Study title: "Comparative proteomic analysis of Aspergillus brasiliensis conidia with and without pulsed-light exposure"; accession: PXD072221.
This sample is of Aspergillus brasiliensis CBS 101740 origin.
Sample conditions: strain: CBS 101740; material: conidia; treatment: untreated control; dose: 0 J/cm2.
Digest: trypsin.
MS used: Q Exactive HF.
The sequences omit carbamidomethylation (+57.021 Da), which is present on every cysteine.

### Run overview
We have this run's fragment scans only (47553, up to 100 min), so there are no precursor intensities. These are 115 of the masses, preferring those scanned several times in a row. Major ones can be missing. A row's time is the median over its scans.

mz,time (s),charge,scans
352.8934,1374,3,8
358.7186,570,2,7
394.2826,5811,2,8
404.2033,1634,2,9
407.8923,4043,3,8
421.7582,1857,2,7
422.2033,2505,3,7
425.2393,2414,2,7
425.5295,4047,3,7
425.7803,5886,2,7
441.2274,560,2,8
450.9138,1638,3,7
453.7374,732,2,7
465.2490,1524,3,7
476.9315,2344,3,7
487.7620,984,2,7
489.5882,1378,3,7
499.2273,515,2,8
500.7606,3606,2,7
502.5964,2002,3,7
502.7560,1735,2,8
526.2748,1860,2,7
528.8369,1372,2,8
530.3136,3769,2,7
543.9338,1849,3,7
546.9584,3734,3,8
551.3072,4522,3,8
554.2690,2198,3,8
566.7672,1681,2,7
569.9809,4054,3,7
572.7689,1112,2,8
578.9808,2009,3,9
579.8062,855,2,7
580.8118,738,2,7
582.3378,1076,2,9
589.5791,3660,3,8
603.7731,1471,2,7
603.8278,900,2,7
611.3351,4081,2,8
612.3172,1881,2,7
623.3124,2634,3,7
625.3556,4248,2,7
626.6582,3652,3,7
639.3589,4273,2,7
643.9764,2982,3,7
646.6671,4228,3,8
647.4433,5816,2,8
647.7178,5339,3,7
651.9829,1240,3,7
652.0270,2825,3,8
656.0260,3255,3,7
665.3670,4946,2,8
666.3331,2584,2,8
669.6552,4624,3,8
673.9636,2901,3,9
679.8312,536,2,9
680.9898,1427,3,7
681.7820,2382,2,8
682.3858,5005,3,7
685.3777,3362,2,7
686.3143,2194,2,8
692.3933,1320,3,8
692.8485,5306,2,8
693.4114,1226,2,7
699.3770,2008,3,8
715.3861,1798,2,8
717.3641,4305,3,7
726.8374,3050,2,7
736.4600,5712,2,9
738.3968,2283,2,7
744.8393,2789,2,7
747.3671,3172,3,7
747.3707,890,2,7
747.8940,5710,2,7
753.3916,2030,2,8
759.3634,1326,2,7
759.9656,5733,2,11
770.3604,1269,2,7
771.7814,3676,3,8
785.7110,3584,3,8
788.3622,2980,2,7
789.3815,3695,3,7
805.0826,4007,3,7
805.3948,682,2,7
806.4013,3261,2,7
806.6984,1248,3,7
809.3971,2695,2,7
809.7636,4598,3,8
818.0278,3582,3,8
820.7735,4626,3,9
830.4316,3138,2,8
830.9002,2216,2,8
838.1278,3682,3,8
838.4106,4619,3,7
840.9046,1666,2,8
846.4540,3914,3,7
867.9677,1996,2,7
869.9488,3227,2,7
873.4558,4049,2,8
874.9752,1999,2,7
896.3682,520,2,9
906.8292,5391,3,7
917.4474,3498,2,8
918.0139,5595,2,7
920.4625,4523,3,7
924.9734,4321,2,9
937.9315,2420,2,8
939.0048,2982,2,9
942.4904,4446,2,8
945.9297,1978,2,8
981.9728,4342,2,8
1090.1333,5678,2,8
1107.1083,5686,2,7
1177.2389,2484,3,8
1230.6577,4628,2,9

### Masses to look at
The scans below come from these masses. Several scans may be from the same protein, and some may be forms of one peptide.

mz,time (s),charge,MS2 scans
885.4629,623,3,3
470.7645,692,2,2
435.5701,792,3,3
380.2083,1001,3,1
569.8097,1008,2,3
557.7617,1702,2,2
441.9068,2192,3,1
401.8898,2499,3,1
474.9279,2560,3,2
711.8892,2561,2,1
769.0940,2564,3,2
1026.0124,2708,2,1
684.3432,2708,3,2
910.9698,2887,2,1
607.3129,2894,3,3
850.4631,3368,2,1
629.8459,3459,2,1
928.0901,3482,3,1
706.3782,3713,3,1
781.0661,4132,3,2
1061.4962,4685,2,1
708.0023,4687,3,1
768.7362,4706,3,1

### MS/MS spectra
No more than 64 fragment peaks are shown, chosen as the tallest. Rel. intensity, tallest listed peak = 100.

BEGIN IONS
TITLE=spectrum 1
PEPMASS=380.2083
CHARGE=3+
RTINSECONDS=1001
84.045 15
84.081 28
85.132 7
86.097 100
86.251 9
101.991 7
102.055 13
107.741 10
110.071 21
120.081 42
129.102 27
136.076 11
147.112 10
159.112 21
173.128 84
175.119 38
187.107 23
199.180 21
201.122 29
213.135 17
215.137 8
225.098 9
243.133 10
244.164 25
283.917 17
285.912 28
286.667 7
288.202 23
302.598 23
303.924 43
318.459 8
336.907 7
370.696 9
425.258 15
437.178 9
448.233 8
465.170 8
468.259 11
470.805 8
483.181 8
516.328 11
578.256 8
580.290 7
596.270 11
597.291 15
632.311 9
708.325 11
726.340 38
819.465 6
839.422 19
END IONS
Peptide: VSIIEESHPK
Estimated probability: 0.99
Alternatives: none
From: Alpha-1,4 glucan phosphorylase (ASPBRDRAFT_671154, A0A1L9UPZ3)
Matched peaks: imm(L/I) = 86.097, y6 = 726.340, imm(K-NH3) = 84.081, y1-H2O = 129.102, y2 = 244.164, b2 = 187.107, a2 = 159.112, imm(H) = 110.071, y7 = 839.422, imm(E-H2O) = 84.045, y5 = 597.291, imm(E) = 102.055, y4 = 468.259, y6-H2O = 708.325, y1 = 147.112, b8(2+) = 448.233, EESH internal = 483.181

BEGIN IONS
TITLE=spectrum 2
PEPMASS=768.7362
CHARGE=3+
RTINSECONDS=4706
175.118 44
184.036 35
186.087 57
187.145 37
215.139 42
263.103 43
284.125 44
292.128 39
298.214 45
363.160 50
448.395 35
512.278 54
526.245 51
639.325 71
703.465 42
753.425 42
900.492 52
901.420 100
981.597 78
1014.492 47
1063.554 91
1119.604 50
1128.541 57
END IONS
Peptide: HM[Oxidation]QIIFDINLYFLQHVEK
Estimated probability: 0.99
Alternatives: none
From: Alpha-1,4 glucan phosphorylase (ASPBRDRAFT_671154, A0A1L9UPZ3)
Matched peaks: b7 = 901.420, y8 = 1063.554, b5 = 639.325, b9 = 1128.541, y4 = 512.278, y7 = 900.492, b4 = 526.245, b8 = 1014.492, FD internal = 263.103, y6 = 753.425

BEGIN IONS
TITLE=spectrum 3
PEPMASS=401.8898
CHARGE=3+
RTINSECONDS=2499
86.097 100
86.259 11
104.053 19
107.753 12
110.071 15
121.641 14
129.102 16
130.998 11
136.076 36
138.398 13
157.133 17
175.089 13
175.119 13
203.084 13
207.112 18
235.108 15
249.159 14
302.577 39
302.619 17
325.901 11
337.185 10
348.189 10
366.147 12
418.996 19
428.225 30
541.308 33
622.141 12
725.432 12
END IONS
Peptide: MAYIAIIGSHK
Estimated probability: 0.99
Alternatives: none
From: Alpha-1,4 glucan phosphorylase (ASPBRDRAFT_671154, A0A1L9UPZ3)
Matched peaks: imm(L/I) = 86.097, imm(Y) = 136.076, y5 = 541.308, y4 = 428.225, imm(M) = 104.053, AY-CO internal = 207.112, y1-H2O = 129.102, imm(H) = 110.071, AY internal = 235.108, b2 = 203.084, a2 = 175.089, y7 = 725.432, b3 = 366.147, AYI internal = 348.189

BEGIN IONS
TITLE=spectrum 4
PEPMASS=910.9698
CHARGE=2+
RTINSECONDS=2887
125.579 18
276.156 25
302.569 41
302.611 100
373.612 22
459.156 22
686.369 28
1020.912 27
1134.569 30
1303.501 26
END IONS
Peptide: TFGYTNHTVLPEALEK picked at isotope +1
Estimated probability: 0.60
Alternatives: none
From: Alpha-1,4 glucan phosphorylase (ASPBRDRAFT_671154, A0A1L9UPZ3), if the peptide is right
Matched peaks: b10 = 1134.569, y6 = 686.369, y2 = 276.156

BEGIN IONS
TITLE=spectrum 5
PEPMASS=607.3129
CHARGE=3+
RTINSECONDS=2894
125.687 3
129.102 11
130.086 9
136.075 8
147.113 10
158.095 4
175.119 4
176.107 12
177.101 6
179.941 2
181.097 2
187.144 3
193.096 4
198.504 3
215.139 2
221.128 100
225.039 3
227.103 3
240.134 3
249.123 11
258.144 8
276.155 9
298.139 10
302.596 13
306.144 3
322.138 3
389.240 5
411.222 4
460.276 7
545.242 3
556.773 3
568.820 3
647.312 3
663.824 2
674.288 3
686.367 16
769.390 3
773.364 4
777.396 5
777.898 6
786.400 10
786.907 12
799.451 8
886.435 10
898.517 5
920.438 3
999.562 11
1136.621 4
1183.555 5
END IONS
Peptide: TFGYTNHTVLPEALEK
Estimated probability: 0.99
Alternatives: none
From: Alpha-1,4 glucan phosphorylase (ASPBRDRAFT_671154, A0A1L9UPZ3)
Matched peaks: a2 = 221.128, y6 = 686.367, y14(2+) 13C = 786.907, y1-H2O = 129.102, b2 = 249.123, y9 = 999.562, PEA internal = 298.139, y1 = 147.113, y14(2+) = 786.400, y2 = 276.155, y1-NH3 = 130.086, y2-H2O = 258.144, y7 = 799.451, imm(Y) = 136.075, y4 = 460.276, y14-NH3(2+) = 777.898, y14-H2O(2+) = 777.396, y8 = 898.517, y3 = 389.240, y10 = 1136.621, LPEA internal = 411.222, PE internal = 227.103, y10(2+) = 568.820, b3 = 306.144, GYT internal = 322.138

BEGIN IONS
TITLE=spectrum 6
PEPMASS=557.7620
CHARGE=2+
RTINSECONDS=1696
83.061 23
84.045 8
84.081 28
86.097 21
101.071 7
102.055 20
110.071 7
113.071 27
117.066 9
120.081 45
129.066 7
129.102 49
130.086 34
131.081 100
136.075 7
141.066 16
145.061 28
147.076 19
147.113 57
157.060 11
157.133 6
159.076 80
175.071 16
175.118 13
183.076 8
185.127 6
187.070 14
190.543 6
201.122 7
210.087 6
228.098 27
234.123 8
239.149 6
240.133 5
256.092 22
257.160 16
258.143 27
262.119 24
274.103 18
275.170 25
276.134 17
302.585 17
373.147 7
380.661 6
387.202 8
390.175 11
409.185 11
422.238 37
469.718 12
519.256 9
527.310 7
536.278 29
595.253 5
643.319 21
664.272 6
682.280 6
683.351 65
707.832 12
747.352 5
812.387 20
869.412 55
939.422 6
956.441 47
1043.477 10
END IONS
Peptide: ASSGEFNFQK
Estimated probability: 0.99
Alternatives: none
From: Alpha-1,4 glucan phosphorylase (ASPBRDRAFT_671154, A0A1L9UPZ3)
Matched peaks: a2 = 131.081, b2 = 159.076, y5 = 683.351, y1 = 147.113, y7 = 869.412, y1-H2O = 129.102, y8 = 956.441, imm(F) = 120.081, y3 = 422.238, y1-NH3 = 130.086, y4 = 536.278, SG internal = 145.061, imm(K-NH3) = 84.081, y2-NH3 = 258.143, b3-H2O = 228.098, y2 = 275.170, FN internal = 262.119, SGE-H2O internal = 256.092, imm(E) = 102.055, y6 = 812.387, SS-CO internal = 147.076, SGE internal = 274.103, FQ internal = 276.134, y2-H2O = 257.160, b2-H2O = 141.066, SS internal = 175.071, GE internal = 187.070, y8-H2O(2+) = 469.718, SS-H2O internal = 157.060, FNF internal = 409.185, NFQ internal = 390.175, y9 = 1043.477, y4-NH3 = 519.256, SG-CO internal = 117.066, imm(E-H2O) = 84.045, FN-CO internal = 234.123, imm(Q) = 101.071, y8-NH3 = 939.422

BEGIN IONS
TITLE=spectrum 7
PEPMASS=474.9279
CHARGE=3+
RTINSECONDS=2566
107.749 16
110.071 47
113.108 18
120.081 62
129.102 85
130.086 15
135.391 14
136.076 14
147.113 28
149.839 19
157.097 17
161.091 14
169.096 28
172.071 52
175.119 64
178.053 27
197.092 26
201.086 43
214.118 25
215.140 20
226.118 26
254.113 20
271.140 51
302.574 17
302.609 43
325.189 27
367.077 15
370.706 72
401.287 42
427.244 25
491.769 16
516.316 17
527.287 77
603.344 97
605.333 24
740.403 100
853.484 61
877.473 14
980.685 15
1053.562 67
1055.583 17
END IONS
Peptide: VNGVAELHSDLLR
Estimated probability: 0.99
Alternatives: none
From: Alpha-1,4 glucan phosphorylase (ASPBRDRAFT_671154, A0A1L9UPZ3)
Matched peaks: y6 = 740.403, y5 = 603.344, GV-CO internal = 129.102, y9(2+) = 527.287, y6(2+) = 370.706, y9 = 1053.562, y1 = 175.119, y7 = 853.484, NG internal = 172.071, b3 = 271.140, imm(H) = 110.071, AE internal = 201.086, y3 = 401.287, b2-NH3 = 197.092, y7(2+) = 427.244, b2 = 214.118, y11(2+) = 605.333, b3-NH3 = 254.113, y4 = 516.316, GV internal = 157.097, y8(2+) = 491.769

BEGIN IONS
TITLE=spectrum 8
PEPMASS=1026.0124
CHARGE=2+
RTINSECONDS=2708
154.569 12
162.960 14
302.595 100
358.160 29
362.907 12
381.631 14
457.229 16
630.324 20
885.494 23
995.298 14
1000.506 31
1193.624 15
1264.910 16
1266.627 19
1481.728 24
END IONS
Peptide: IEDVISQEHDAALGNGGLGR
Estimated probability: 0.90
Alternatives: none
From: Alpha-1,4 glucan phosphorylase (ASPBRDRAFT_671154, A0A1L9UPZ3)
Matched peaks: y11 = 1000.506, b3 = 358.160, y15 = 1481.728, y10 = 885.494, y7 = 630.324, y13 = 1266.627, b4 = 457.229

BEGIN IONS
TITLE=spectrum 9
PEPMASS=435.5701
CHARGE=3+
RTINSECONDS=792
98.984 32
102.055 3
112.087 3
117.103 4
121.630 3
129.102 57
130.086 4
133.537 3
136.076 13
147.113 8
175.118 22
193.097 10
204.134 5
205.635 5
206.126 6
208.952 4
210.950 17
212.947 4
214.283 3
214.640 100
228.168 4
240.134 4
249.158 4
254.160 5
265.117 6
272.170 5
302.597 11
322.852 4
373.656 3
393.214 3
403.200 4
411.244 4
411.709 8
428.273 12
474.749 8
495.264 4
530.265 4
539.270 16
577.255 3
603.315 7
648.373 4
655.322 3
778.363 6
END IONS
Peptide: VKEYIEDPRR
Estimated probability: 0.99
Alternatives: none
From: dihydrolipoyllysine-residue succinyltransferase (ASPBRDRAFT_114959, A0A1L9V3A7)
Matched peaks: y3(2+) = 214.640, y1 = 175.118, y8(2+) = 539.270, imm(Y) = 136.076, y3 = 428.273, y7(2+) = 474.749, y9(2+) = 603.315, y3-NH3(2+) = 206.126, PR internal = 254.160, y3-NH3 = 411.244, b2 = 228.168, y8-H2O(2+) = 530.265, y5-NH3 = 655.322, imm(E) = 102.055, imm(R-NH3) = 112.087, y6(2+) = 393.214

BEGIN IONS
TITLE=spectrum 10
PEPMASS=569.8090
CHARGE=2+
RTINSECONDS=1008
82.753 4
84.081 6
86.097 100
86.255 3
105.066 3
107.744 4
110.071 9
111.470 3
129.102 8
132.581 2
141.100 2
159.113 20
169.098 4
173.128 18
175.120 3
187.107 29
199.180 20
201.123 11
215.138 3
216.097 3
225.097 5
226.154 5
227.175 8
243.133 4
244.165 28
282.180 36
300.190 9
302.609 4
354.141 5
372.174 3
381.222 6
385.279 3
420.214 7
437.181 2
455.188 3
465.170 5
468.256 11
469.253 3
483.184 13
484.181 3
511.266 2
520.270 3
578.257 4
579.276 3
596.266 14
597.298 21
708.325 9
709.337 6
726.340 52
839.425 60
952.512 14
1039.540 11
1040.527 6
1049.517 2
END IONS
Same neutral mass as scan 1, in a different charge state and at about the same time. The peaks in common include scan 1's b2, y2, y4, y5, y6 and y7.
Peptide: VSIIEESHPK
Estimated probability: 0.99
Alternatives: none
From: Alpha-1,4 glucan phosphorylase (ASPBRDRAFT_671154, A0A1L9UPZ3)
Matched peaks: imm(L/I) = 86.097, y7 = 839.425, y6 = 726.340, b3-H2O = 282.180, b2 = 187.107, y2 = 244.165, y5 = 597.298, a2 = 159.113, II-CO internal = 199.180, SI-CO internal = 173.128, y8 = 952.512, EESH internal = 483.184, y4 = 468.256, SI internal = 201.123, y9 = 1039.540, imm(H) = 110.071, y6-H2O = 708.325, b3 = 300.190, II internal = 227.175, y1-H2O = 129.102, y7(2+) = 420.214, imm(K-NH3) = 84.081, y3 = 381.222, ESH internal = 354.141, y2-H2O = 226.154, SH internal = 225.097, IE internal = 243.133, b2-H2O = 169.098, y9(2+) = 520.270, IE-CO internal = 215.138, IEE internal = 372.174, y9-H2O(2+) = 511.266

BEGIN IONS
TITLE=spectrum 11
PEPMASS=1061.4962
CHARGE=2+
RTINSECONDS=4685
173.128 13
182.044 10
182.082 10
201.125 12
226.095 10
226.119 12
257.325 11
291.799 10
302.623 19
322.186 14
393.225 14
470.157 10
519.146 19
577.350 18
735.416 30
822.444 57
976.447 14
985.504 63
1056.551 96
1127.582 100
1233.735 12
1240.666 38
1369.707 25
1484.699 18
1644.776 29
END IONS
Peptide: SLYNCDELAAYSGTALAFR
Estimated probability: 0.99
Alternatives: none
From: Alpha-1,4 glucan phosphorylase (ASPBRDRAFT_671154, A0A1L9UPZ3)
Matched peaks: y11 = 1127.582, y10 = 1056.551, y9 = 985.504, y8 = 822.444, y12 = 1240.666, y7 = 735.416, y15 = 1644.776, y13 = 1369.707, y5 = 577.350, y2 = 322.186, y3 = 393.225, a2 = 173.128, b2 = 201.125

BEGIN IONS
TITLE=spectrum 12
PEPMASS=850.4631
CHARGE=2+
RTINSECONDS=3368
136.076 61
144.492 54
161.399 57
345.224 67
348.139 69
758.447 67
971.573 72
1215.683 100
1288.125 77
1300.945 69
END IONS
Peptide: ALDNAMLNVGLKDVAR
Estimated probability: 0.90
Alternatives: none
From: Alpha-1,4 glucan phosphorylase (ASPBRDRAFT_671154, A0A1L9UPZ3)
Matched peaks: y11 = 1215.683, y9 = 971.573, y3 = 345.224, y7 = 758.447

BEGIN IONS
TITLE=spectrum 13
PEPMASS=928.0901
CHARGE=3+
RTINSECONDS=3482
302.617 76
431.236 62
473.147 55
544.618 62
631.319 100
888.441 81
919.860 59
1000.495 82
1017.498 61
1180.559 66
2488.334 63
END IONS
Peptide: ASSGEFNFQKFNAGDYESAVAEQQR picked at isotope +2
Estimated probability: 0.45
Alternatives: ASSGEFNFQKFN[Deamidated]AGDYESAVAEQQR picked at isotope +1 (0.05)
From: Alpha-1,4 glucan phosphorylase (ASPBRDRAFT_671154, A0A1L9UPZ3), if the peptide is right
Matched peaks, assuming the first: y5 = 631.319, y10 = 1180.559, y3 = 431.236, y9 = 1017.498

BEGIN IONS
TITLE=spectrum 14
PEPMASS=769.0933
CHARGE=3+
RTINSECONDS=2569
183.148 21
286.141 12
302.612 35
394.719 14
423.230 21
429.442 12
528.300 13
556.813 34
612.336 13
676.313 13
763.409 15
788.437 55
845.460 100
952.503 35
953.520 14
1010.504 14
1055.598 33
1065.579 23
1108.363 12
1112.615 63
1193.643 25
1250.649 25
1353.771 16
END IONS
Peptide: KPSVGAPVSELQGPIGPGFSRPK
Estimated probability: 0.90
Alternatives: none
From: Alpha-1,4 glucan phosphorylase (ASPBRDRAFT_671154, A0A1L9UPZ3)
Matched peaks: y8 = 845.460, y11 = 1112.615, y7 = 788.437, b10 = 952.503, y11(2+) = 556.813, y10 = 1055.598, b13 = 1250.649, b12 = 1193.643, b11 = 1065.579, y8(2+) = 423.230, y13 = 1353.771, parent-NH3(3+) = 763.409, y7(2+) = 394.719, b20(2+) = 953.520, y10(2+) = 528.300, y12-NH3(2+) = 612.336

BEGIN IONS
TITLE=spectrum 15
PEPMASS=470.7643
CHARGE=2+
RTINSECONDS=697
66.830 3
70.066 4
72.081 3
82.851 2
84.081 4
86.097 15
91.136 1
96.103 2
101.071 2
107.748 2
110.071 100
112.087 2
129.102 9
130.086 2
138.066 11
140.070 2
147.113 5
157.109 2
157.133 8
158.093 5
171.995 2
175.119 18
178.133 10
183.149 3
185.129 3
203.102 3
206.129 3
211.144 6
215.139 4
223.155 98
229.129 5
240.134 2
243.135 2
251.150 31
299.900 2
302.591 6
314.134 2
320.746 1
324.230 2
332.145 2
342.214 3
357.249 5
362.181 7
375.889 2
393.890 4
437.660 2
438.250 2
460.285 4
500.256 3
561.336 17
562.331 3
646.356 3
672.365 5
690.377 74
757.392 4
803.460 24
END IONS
Peptide: HIETTLAR
Estimated probability: 0.99
Alternatives: none
From: Alpha-1,4 glucan phosphorylase (ASPBRDRAFT_671154, A0A1L9UPZ3)
Matched peaks: imm(H) = 110.071, a2 = 223.155, y6 = 690.377, b2 = 251.150, y7 = 803.460, y1 = 175.119, y5 = 561.336, imm(L/I) = 86.097, LA-CO internal = 157.133, b3-H2O = 362.181, y6-H2O = 672.365, y1-NH3 = 158.093, y2-NH3 = 229.129, y4 = 460.285, TL internal = 215.139, LA internal = 185.129, TT internal = 203.102, y3-NH3 = 342.214, ETT internal = 332.145, imm(R-NH3) = 112.087, IE internal = 243.135, y1-H2O = 157.109, ETT-H2O internal = 314.134

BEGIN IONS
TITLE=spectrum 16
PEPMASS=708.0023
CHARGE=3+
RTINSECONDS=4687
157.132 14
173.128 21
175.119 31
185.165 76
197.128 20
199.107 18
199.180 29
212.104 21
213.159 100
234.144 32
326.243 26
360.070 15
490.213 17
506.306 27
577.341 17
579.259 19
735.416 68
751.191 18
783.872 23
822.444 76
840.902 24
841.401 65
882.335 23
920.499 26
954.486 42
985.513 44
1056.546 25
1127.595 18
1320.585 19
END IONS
Same neutral mass as scan 11, in a different charge state and at about the same time. Shared peaks include that scan's y5, y7, y8, y9, y10 and y11.
Peptide: SLYNCDELAAYSGTALAFR
Estimated probability: 0.99
Alternatives: none
From: Alpha-1,4 glucan phosphorylase (ASPBRDRAFT_671154, A0A1L9UPZ3)
Matched peaks: y8 = 822.444, y7 = 735.416, y9 = 985.513, y1 = 175.119, y4 = 506.306, y10 = 1056.546, b7 = 882.335, a2 = 173.128, y11 = 1127.595, y5 = 577.341

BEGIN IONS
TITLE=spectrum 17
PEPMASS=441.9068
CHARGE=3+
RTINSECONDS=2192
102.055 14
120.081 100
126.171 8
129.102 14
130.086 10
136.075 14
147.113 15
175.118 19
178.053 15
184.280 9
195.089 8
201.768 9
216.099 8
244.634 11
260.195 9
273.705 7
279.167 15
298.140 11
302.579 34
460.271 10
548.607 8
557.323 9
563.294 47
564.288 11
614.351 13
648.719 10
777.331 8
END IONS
Peptide: RTFTGFGPAEIK
Estimated probability: 0.99
Alternatives: none
From: Alpha-1,4 glucan phosphorylase (ASPBRDRAFT_671154, A0A1L9UPZ3)
Matched peaks: imm(F) = 120.081, b5 = 563.294, y5(2+) = 279.167, y1 = 147.113, imm(E) = 102.055, y1-H2O = 129.102, y6 = 614.351, b4-H2O(2+) = 244.634, PAE internal = 298.140, y4 = 460.271, y1-NH3 = 130.086, y2 = 260.195, y5 = 557.323

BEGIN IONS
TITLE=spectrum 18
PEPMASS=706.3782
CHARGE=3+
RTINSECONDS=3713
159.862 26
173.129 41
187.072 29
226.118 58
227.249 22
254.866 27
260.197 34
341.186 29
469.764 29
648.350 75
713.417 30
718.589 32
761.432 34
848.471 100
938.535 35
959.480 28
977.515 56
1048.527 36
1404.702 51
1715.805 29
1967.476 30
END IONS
Peptide: ADTVVKVPQMAESITEGTLK
Estimated probability: 0.90
Alternatives: none
From: dihydrolipoyllysine-residue succinyltransferase (ASPBRDRAFT_114959, A0A1L9V3A7)
Matched peaks: y8 = 848.471, y6 = 648.350, PQ internal = 226.118, y9 = 977.515, y13 = 1404.702, b9 = 938.535, y7 = 761.432, y2 = 260.197, b7 = 713.417, b2 = 187.072, b9(2+) = 469.764

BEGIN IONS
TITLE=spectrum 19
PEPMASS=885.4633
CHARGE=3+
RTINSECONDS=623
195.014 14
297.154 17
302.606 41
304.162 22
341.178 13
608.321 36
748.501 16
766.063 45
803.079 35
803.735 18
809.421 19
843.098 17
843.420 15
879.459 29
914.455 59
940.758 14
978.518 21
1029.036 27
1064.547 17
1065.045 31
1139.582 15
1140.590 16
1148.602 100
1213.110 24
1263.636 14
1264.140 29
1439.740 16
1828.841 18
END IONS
Peptide: KTEPAATKPLASEDTKPSVGGREER
Estimated probability: 0.90
Alternatives: none
From: dihydrolipoyllysine-residue succinyltransferase (ASPBRDRAFT_114959, A0A1L9V3A7)
Matched peaks: y22(2+) = 1148.602, y17(2+) = 914.455, y22(3+) = 766.063, y11(2+) = 608.321, y20(2+) 13C = 1065.045, y24(2+) 13C = 1264.140, parent-H2O(3+) = 879.459, y19(2+) = 1029.036, y23(2+) = 1213.110, y2 = 304.162, y18(2+) = 978.518, y20(2+) = 1064.547, b14 = 1439.740, y22-H2O(2+) = 1139.582, y24(2+) = 1263.636, b3-H2O = 341.178

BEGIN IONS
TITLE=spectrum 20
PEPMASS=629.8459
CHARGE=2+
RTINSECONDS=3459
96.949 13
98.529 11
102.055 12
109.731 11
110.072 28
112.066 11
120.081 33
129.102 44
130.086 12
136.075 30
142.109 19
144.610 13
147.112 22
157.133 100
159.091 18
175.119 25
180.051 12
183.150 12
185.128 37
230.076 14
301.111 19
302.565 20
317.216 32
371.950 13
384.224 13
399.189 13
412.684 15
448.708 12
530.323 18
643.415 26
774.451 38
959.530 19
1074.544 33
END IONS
Peptide: ALDNAMLNVGLK
Estimated probability: 0.99
Alternatives: none
From: Alpha-1,4 glucan phosphorylase (ASPBRDRAFT_671154, A0A1L9UPZ3)
Matched peaks: a2 = 157.133, y1-H2O = 129.102, y7 = 774.451, b2 = 185.128, y10 = 1074.544, y3 = 317.216, y6 = 643.415, y1 = 147.112, y9 = 959.530, DNA internal = 301.111, y5 = 530.323, DN internal = 230.076, LNVG internal = 384.224, y1-NH3 = 130.086

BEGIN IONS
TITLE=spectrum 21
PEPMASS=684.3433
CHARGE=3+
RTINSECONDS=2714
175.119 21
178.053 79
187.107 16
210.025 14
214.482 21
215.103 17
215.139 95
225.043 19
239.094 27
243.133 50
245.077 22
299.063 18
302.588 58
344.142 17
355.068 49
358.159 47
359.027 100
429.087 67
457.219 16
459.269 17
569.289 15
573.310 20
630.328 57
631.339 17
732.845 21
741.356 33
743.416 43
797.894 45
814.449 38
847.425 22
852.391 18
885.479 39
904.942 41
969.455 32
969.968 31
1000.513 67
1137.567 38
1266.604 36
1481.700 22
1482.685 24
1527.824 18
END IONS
Same neutral mass as scan 8, in a different charge state and at about the same time. Recurring here: scan 8's b3, b4, y7, y10, y11, y13 and y15.
Peptide: IEDVISQEHDAALGNGGLGR
Estimated probability: 0.99
Alternatives: none
From: Alpha-1,4 glucan phosphorylase (ASPBRDRAFT_671154, A0A1L9UPZ3)
Matched peaks: a2 = 215.139, y11 = 1000.513, y7 = 630.328, b2 = 243.133, b3 = 358.159, y16(2+) = 797.894, y8 = 743.416, y18(2+) = 904.942, y10 = 885.479, y9 = 814.449, y12 = 1137.567, y13 = 1266.604, y15(2+) = 741.356, y19(2+) = 969.455, y15 = 1481.700, y17(2+) = 847.425, ED internal = 245.077, y15-NH3(2+) = 732.845, y1 = 175.119, y6 = 573.310, DV internal = 215.103, EDV internal = 344.142, y5 = 459.269, b4 = 457.219, DV-CO internal = 187.107, y12(2+) = 569.289

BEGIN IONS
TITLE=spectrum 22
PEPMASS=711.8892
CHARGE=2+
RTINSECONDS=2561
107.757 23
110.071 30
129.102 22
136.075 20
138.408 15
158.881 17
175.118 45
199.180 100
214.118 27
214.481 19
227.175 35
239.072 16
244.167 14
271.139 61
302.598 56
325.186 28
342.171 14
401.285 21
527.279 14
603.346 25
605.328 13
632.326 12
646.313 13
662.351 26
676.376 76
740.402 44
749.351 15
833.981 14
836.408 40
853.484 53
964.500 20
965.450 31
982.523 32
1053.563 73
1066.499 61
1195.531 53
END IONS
The same neutral mass as scan 7, at another charge and at about the same time. The peaks in common include scan 7's b3, y1, y3, y5, y6, y7, y9 and y11(2+).
Peptide: VNGVAELHSDLLR
Estimated probability: 0.99
Alternatives: none
From: Alpha-1,4 glucan phosphorylase (ASPBRDRAFT_671154, A0A1L9UPZ3)
Matched peaks: y9 = 1053.563, b3 = 271.139, y7 = 853.484, y1 = 175.118, y6 = 740.402, y8 = 982.523, imm(H) = 110.071, b2 = 214.118, y12(2+) = 662.351, y5 = 603.346, y3 = 401.285, y11(2+) = 605.328

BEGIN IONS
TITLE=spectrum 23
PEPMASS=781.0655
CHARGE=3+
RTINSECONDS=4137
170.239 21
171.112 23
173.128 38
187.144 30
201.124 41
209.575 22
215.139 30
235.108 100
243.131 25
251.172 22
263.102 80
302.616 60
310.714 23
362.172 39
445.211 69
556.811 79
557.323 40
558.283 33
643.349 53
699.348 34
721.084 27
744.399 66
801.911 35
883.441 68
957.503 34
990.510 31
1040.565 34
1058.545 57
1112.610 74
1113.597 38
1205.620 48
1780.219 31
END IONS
Peptide: DFVTIYGPDKFTNVTNGVTPR
Estimated probability: 0.99
Alternatives: none
From: Alpha-1,4 glucan phosphorylase (ASPBRDRAFT_671154, A0A1L9UPZ3)
Matched peaks: a2 = 235.108, b2 = 263.102, b4-H2O = 445.211, y16(2+) = 883.441, y7 = 744.399, y10 = 1058.545, y6 = 643.349, y11 = 1205.620, VT internal = 201.124, b3 = 362.172, VT-CO internal = 173.128, y20(2+) = 1113.597, y15(2+) = 801.911, y9 = 957.503, b5-H2O = 558.283, y18(2+) = 990.510, TI internal = 215.139, TI-CO internal = 187.144

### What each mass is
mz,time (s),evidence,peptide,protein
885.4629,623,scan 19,KTEPAATKPLASEDTKPSVGGREER,dihydrolipoyllysine-residue succinyltransferase (A0A1L9V3A7)
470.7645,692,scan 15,HIETTLAR,"Alpha-1,4 glucan phosphorylase (A0A1L9UPZ3)"
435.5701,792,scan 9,VKEYIEDPRR,dihydrolipoyllysine-residue succinyltransferase (A0A1L9V3A7)
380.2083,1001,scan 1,VSIIEESHPK,"Alpha-1,4 glucan phosphorylase (A0A1L9UPZ3)"
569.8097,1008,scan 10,VSIIEESHPK,"Alpha-1,4 glucan phosphorylase (A0A1L9UPZ3)"
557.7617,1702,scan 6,ASSGEFNFQK,"Alpha-1,4 glucan phosphorylase (A0A1L9UPZ3)"
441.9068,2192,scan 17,RTFTGFGPAEIK,"Alpha-1,4 glucan phosphorylase (A0A1L9UPZ3)"
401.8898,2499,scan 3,MAYIAIIGSHK,"Alpha-1,4 glucan phosphorylase (A0A1L9UPZ3)"
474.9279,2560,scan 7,VNGVAELHSDLLR,"Alpha-1,4 glucan phosphorylase (A0A1L9UPZ3)"
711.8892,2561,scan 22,VNGVAELHSDLLR,"Alpha-1,4 glucan phosphorylase (A0A1L9UPZ3)"
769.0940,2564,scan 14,KPSVGAPVSELQGPIGPGFSRPK,"Alpha-1,4 glucan phosphorylase (A0A1L9UPZ3)"
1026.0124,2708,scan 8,IEDVISQEHDAALGNGGLGR,"Alpha-1,4 glucan phosphorylase (A0A1L9UPZ3)"
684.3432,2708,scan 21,IEDVISQEHDAALGNGGLGR,"Alpha-1,4 glucan phosphorylase (A0A1L9UPZ3)"
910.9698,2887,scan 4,TFGYTNHTVLPEALEK picked at isotope +1 (uncertain),"Alpha-1,4 glucan phosphorylase (A0A1L9UPZ3), if the peptide is right"
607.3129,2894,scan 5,TFGYTNHTVLPEALEK,"Alpha-1,4 glucan phosphorylase (A0A1L9UPZ3)"
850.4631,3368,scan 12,ALDNAMLNVGLKDVAR,"Alpha-1,4 glucan phosphorylase (A0A1L9UPZ3)"
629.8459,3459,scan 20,ALDNAMLNVGLK,"Alpha-1,4 glucan phosphorylase (A0A1L9UPZ3)"
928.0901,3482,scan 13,ASSGEFNFQKFNAGDYESAVAEQQR picked at isotope +2 (only a guess),"Alpha-1,4 glucan phosphorylase (A0A1L9UPZ3), if the peptide is right"
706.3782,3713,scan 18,ADTVVKVPQMAESITEGTLK,dihydrolipoyllysine-residue succinyltransferase (A0A1L9V3A7)
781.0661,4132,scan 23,DFVTIYGPDKFTNVTNGVTPR,"Alpha-1,4 glucan phosphorylase (A0A1L9UPZ3)"
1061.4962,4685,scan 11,SLYNCDELAAYSGTALAFR,"Alpha-1,4 glucan phosphorylase (A0A1L9UPZ3)"
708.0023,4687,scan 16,SLYNCDELAAYSGTALAFR,"Alpha-1,4 glucan phosphorylase (A0A1L9UPZ3)"
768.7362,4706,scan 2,HM[Oxidation]QIIFDINLYFLQHVEK,"Alpha-1,4 glucan phosphorylase (A0A1L9UPZ3)"

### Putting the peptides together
- Scans 1, 2, 3, 5, 6, 7, 8, 10, 11, 12, 14, 15, 16, 17, 20, 21, 22 and 23: 14 peptides of Alpha-1,4 glucan phosphorylase (ASPBRDRAFT_671154, A0A1L9UPZ3). These scans cover residues 11-33, 36-47, 82-108, 142-157, 167-186, 300-309, 416-431, 444-461, 473-482, 486-509 and 515-535 of its 881 residues. Scans 4 and 13 may belong here too.
- Scans 9, 18 and 19: 3 peptides of dihydrolipoyllysine-residue succinyltransferase (ASPBRDRAFT_114959, A0A1L9V3A7). These scans cover residues 79-98, 211-235 and 453-462 of its 466 residues.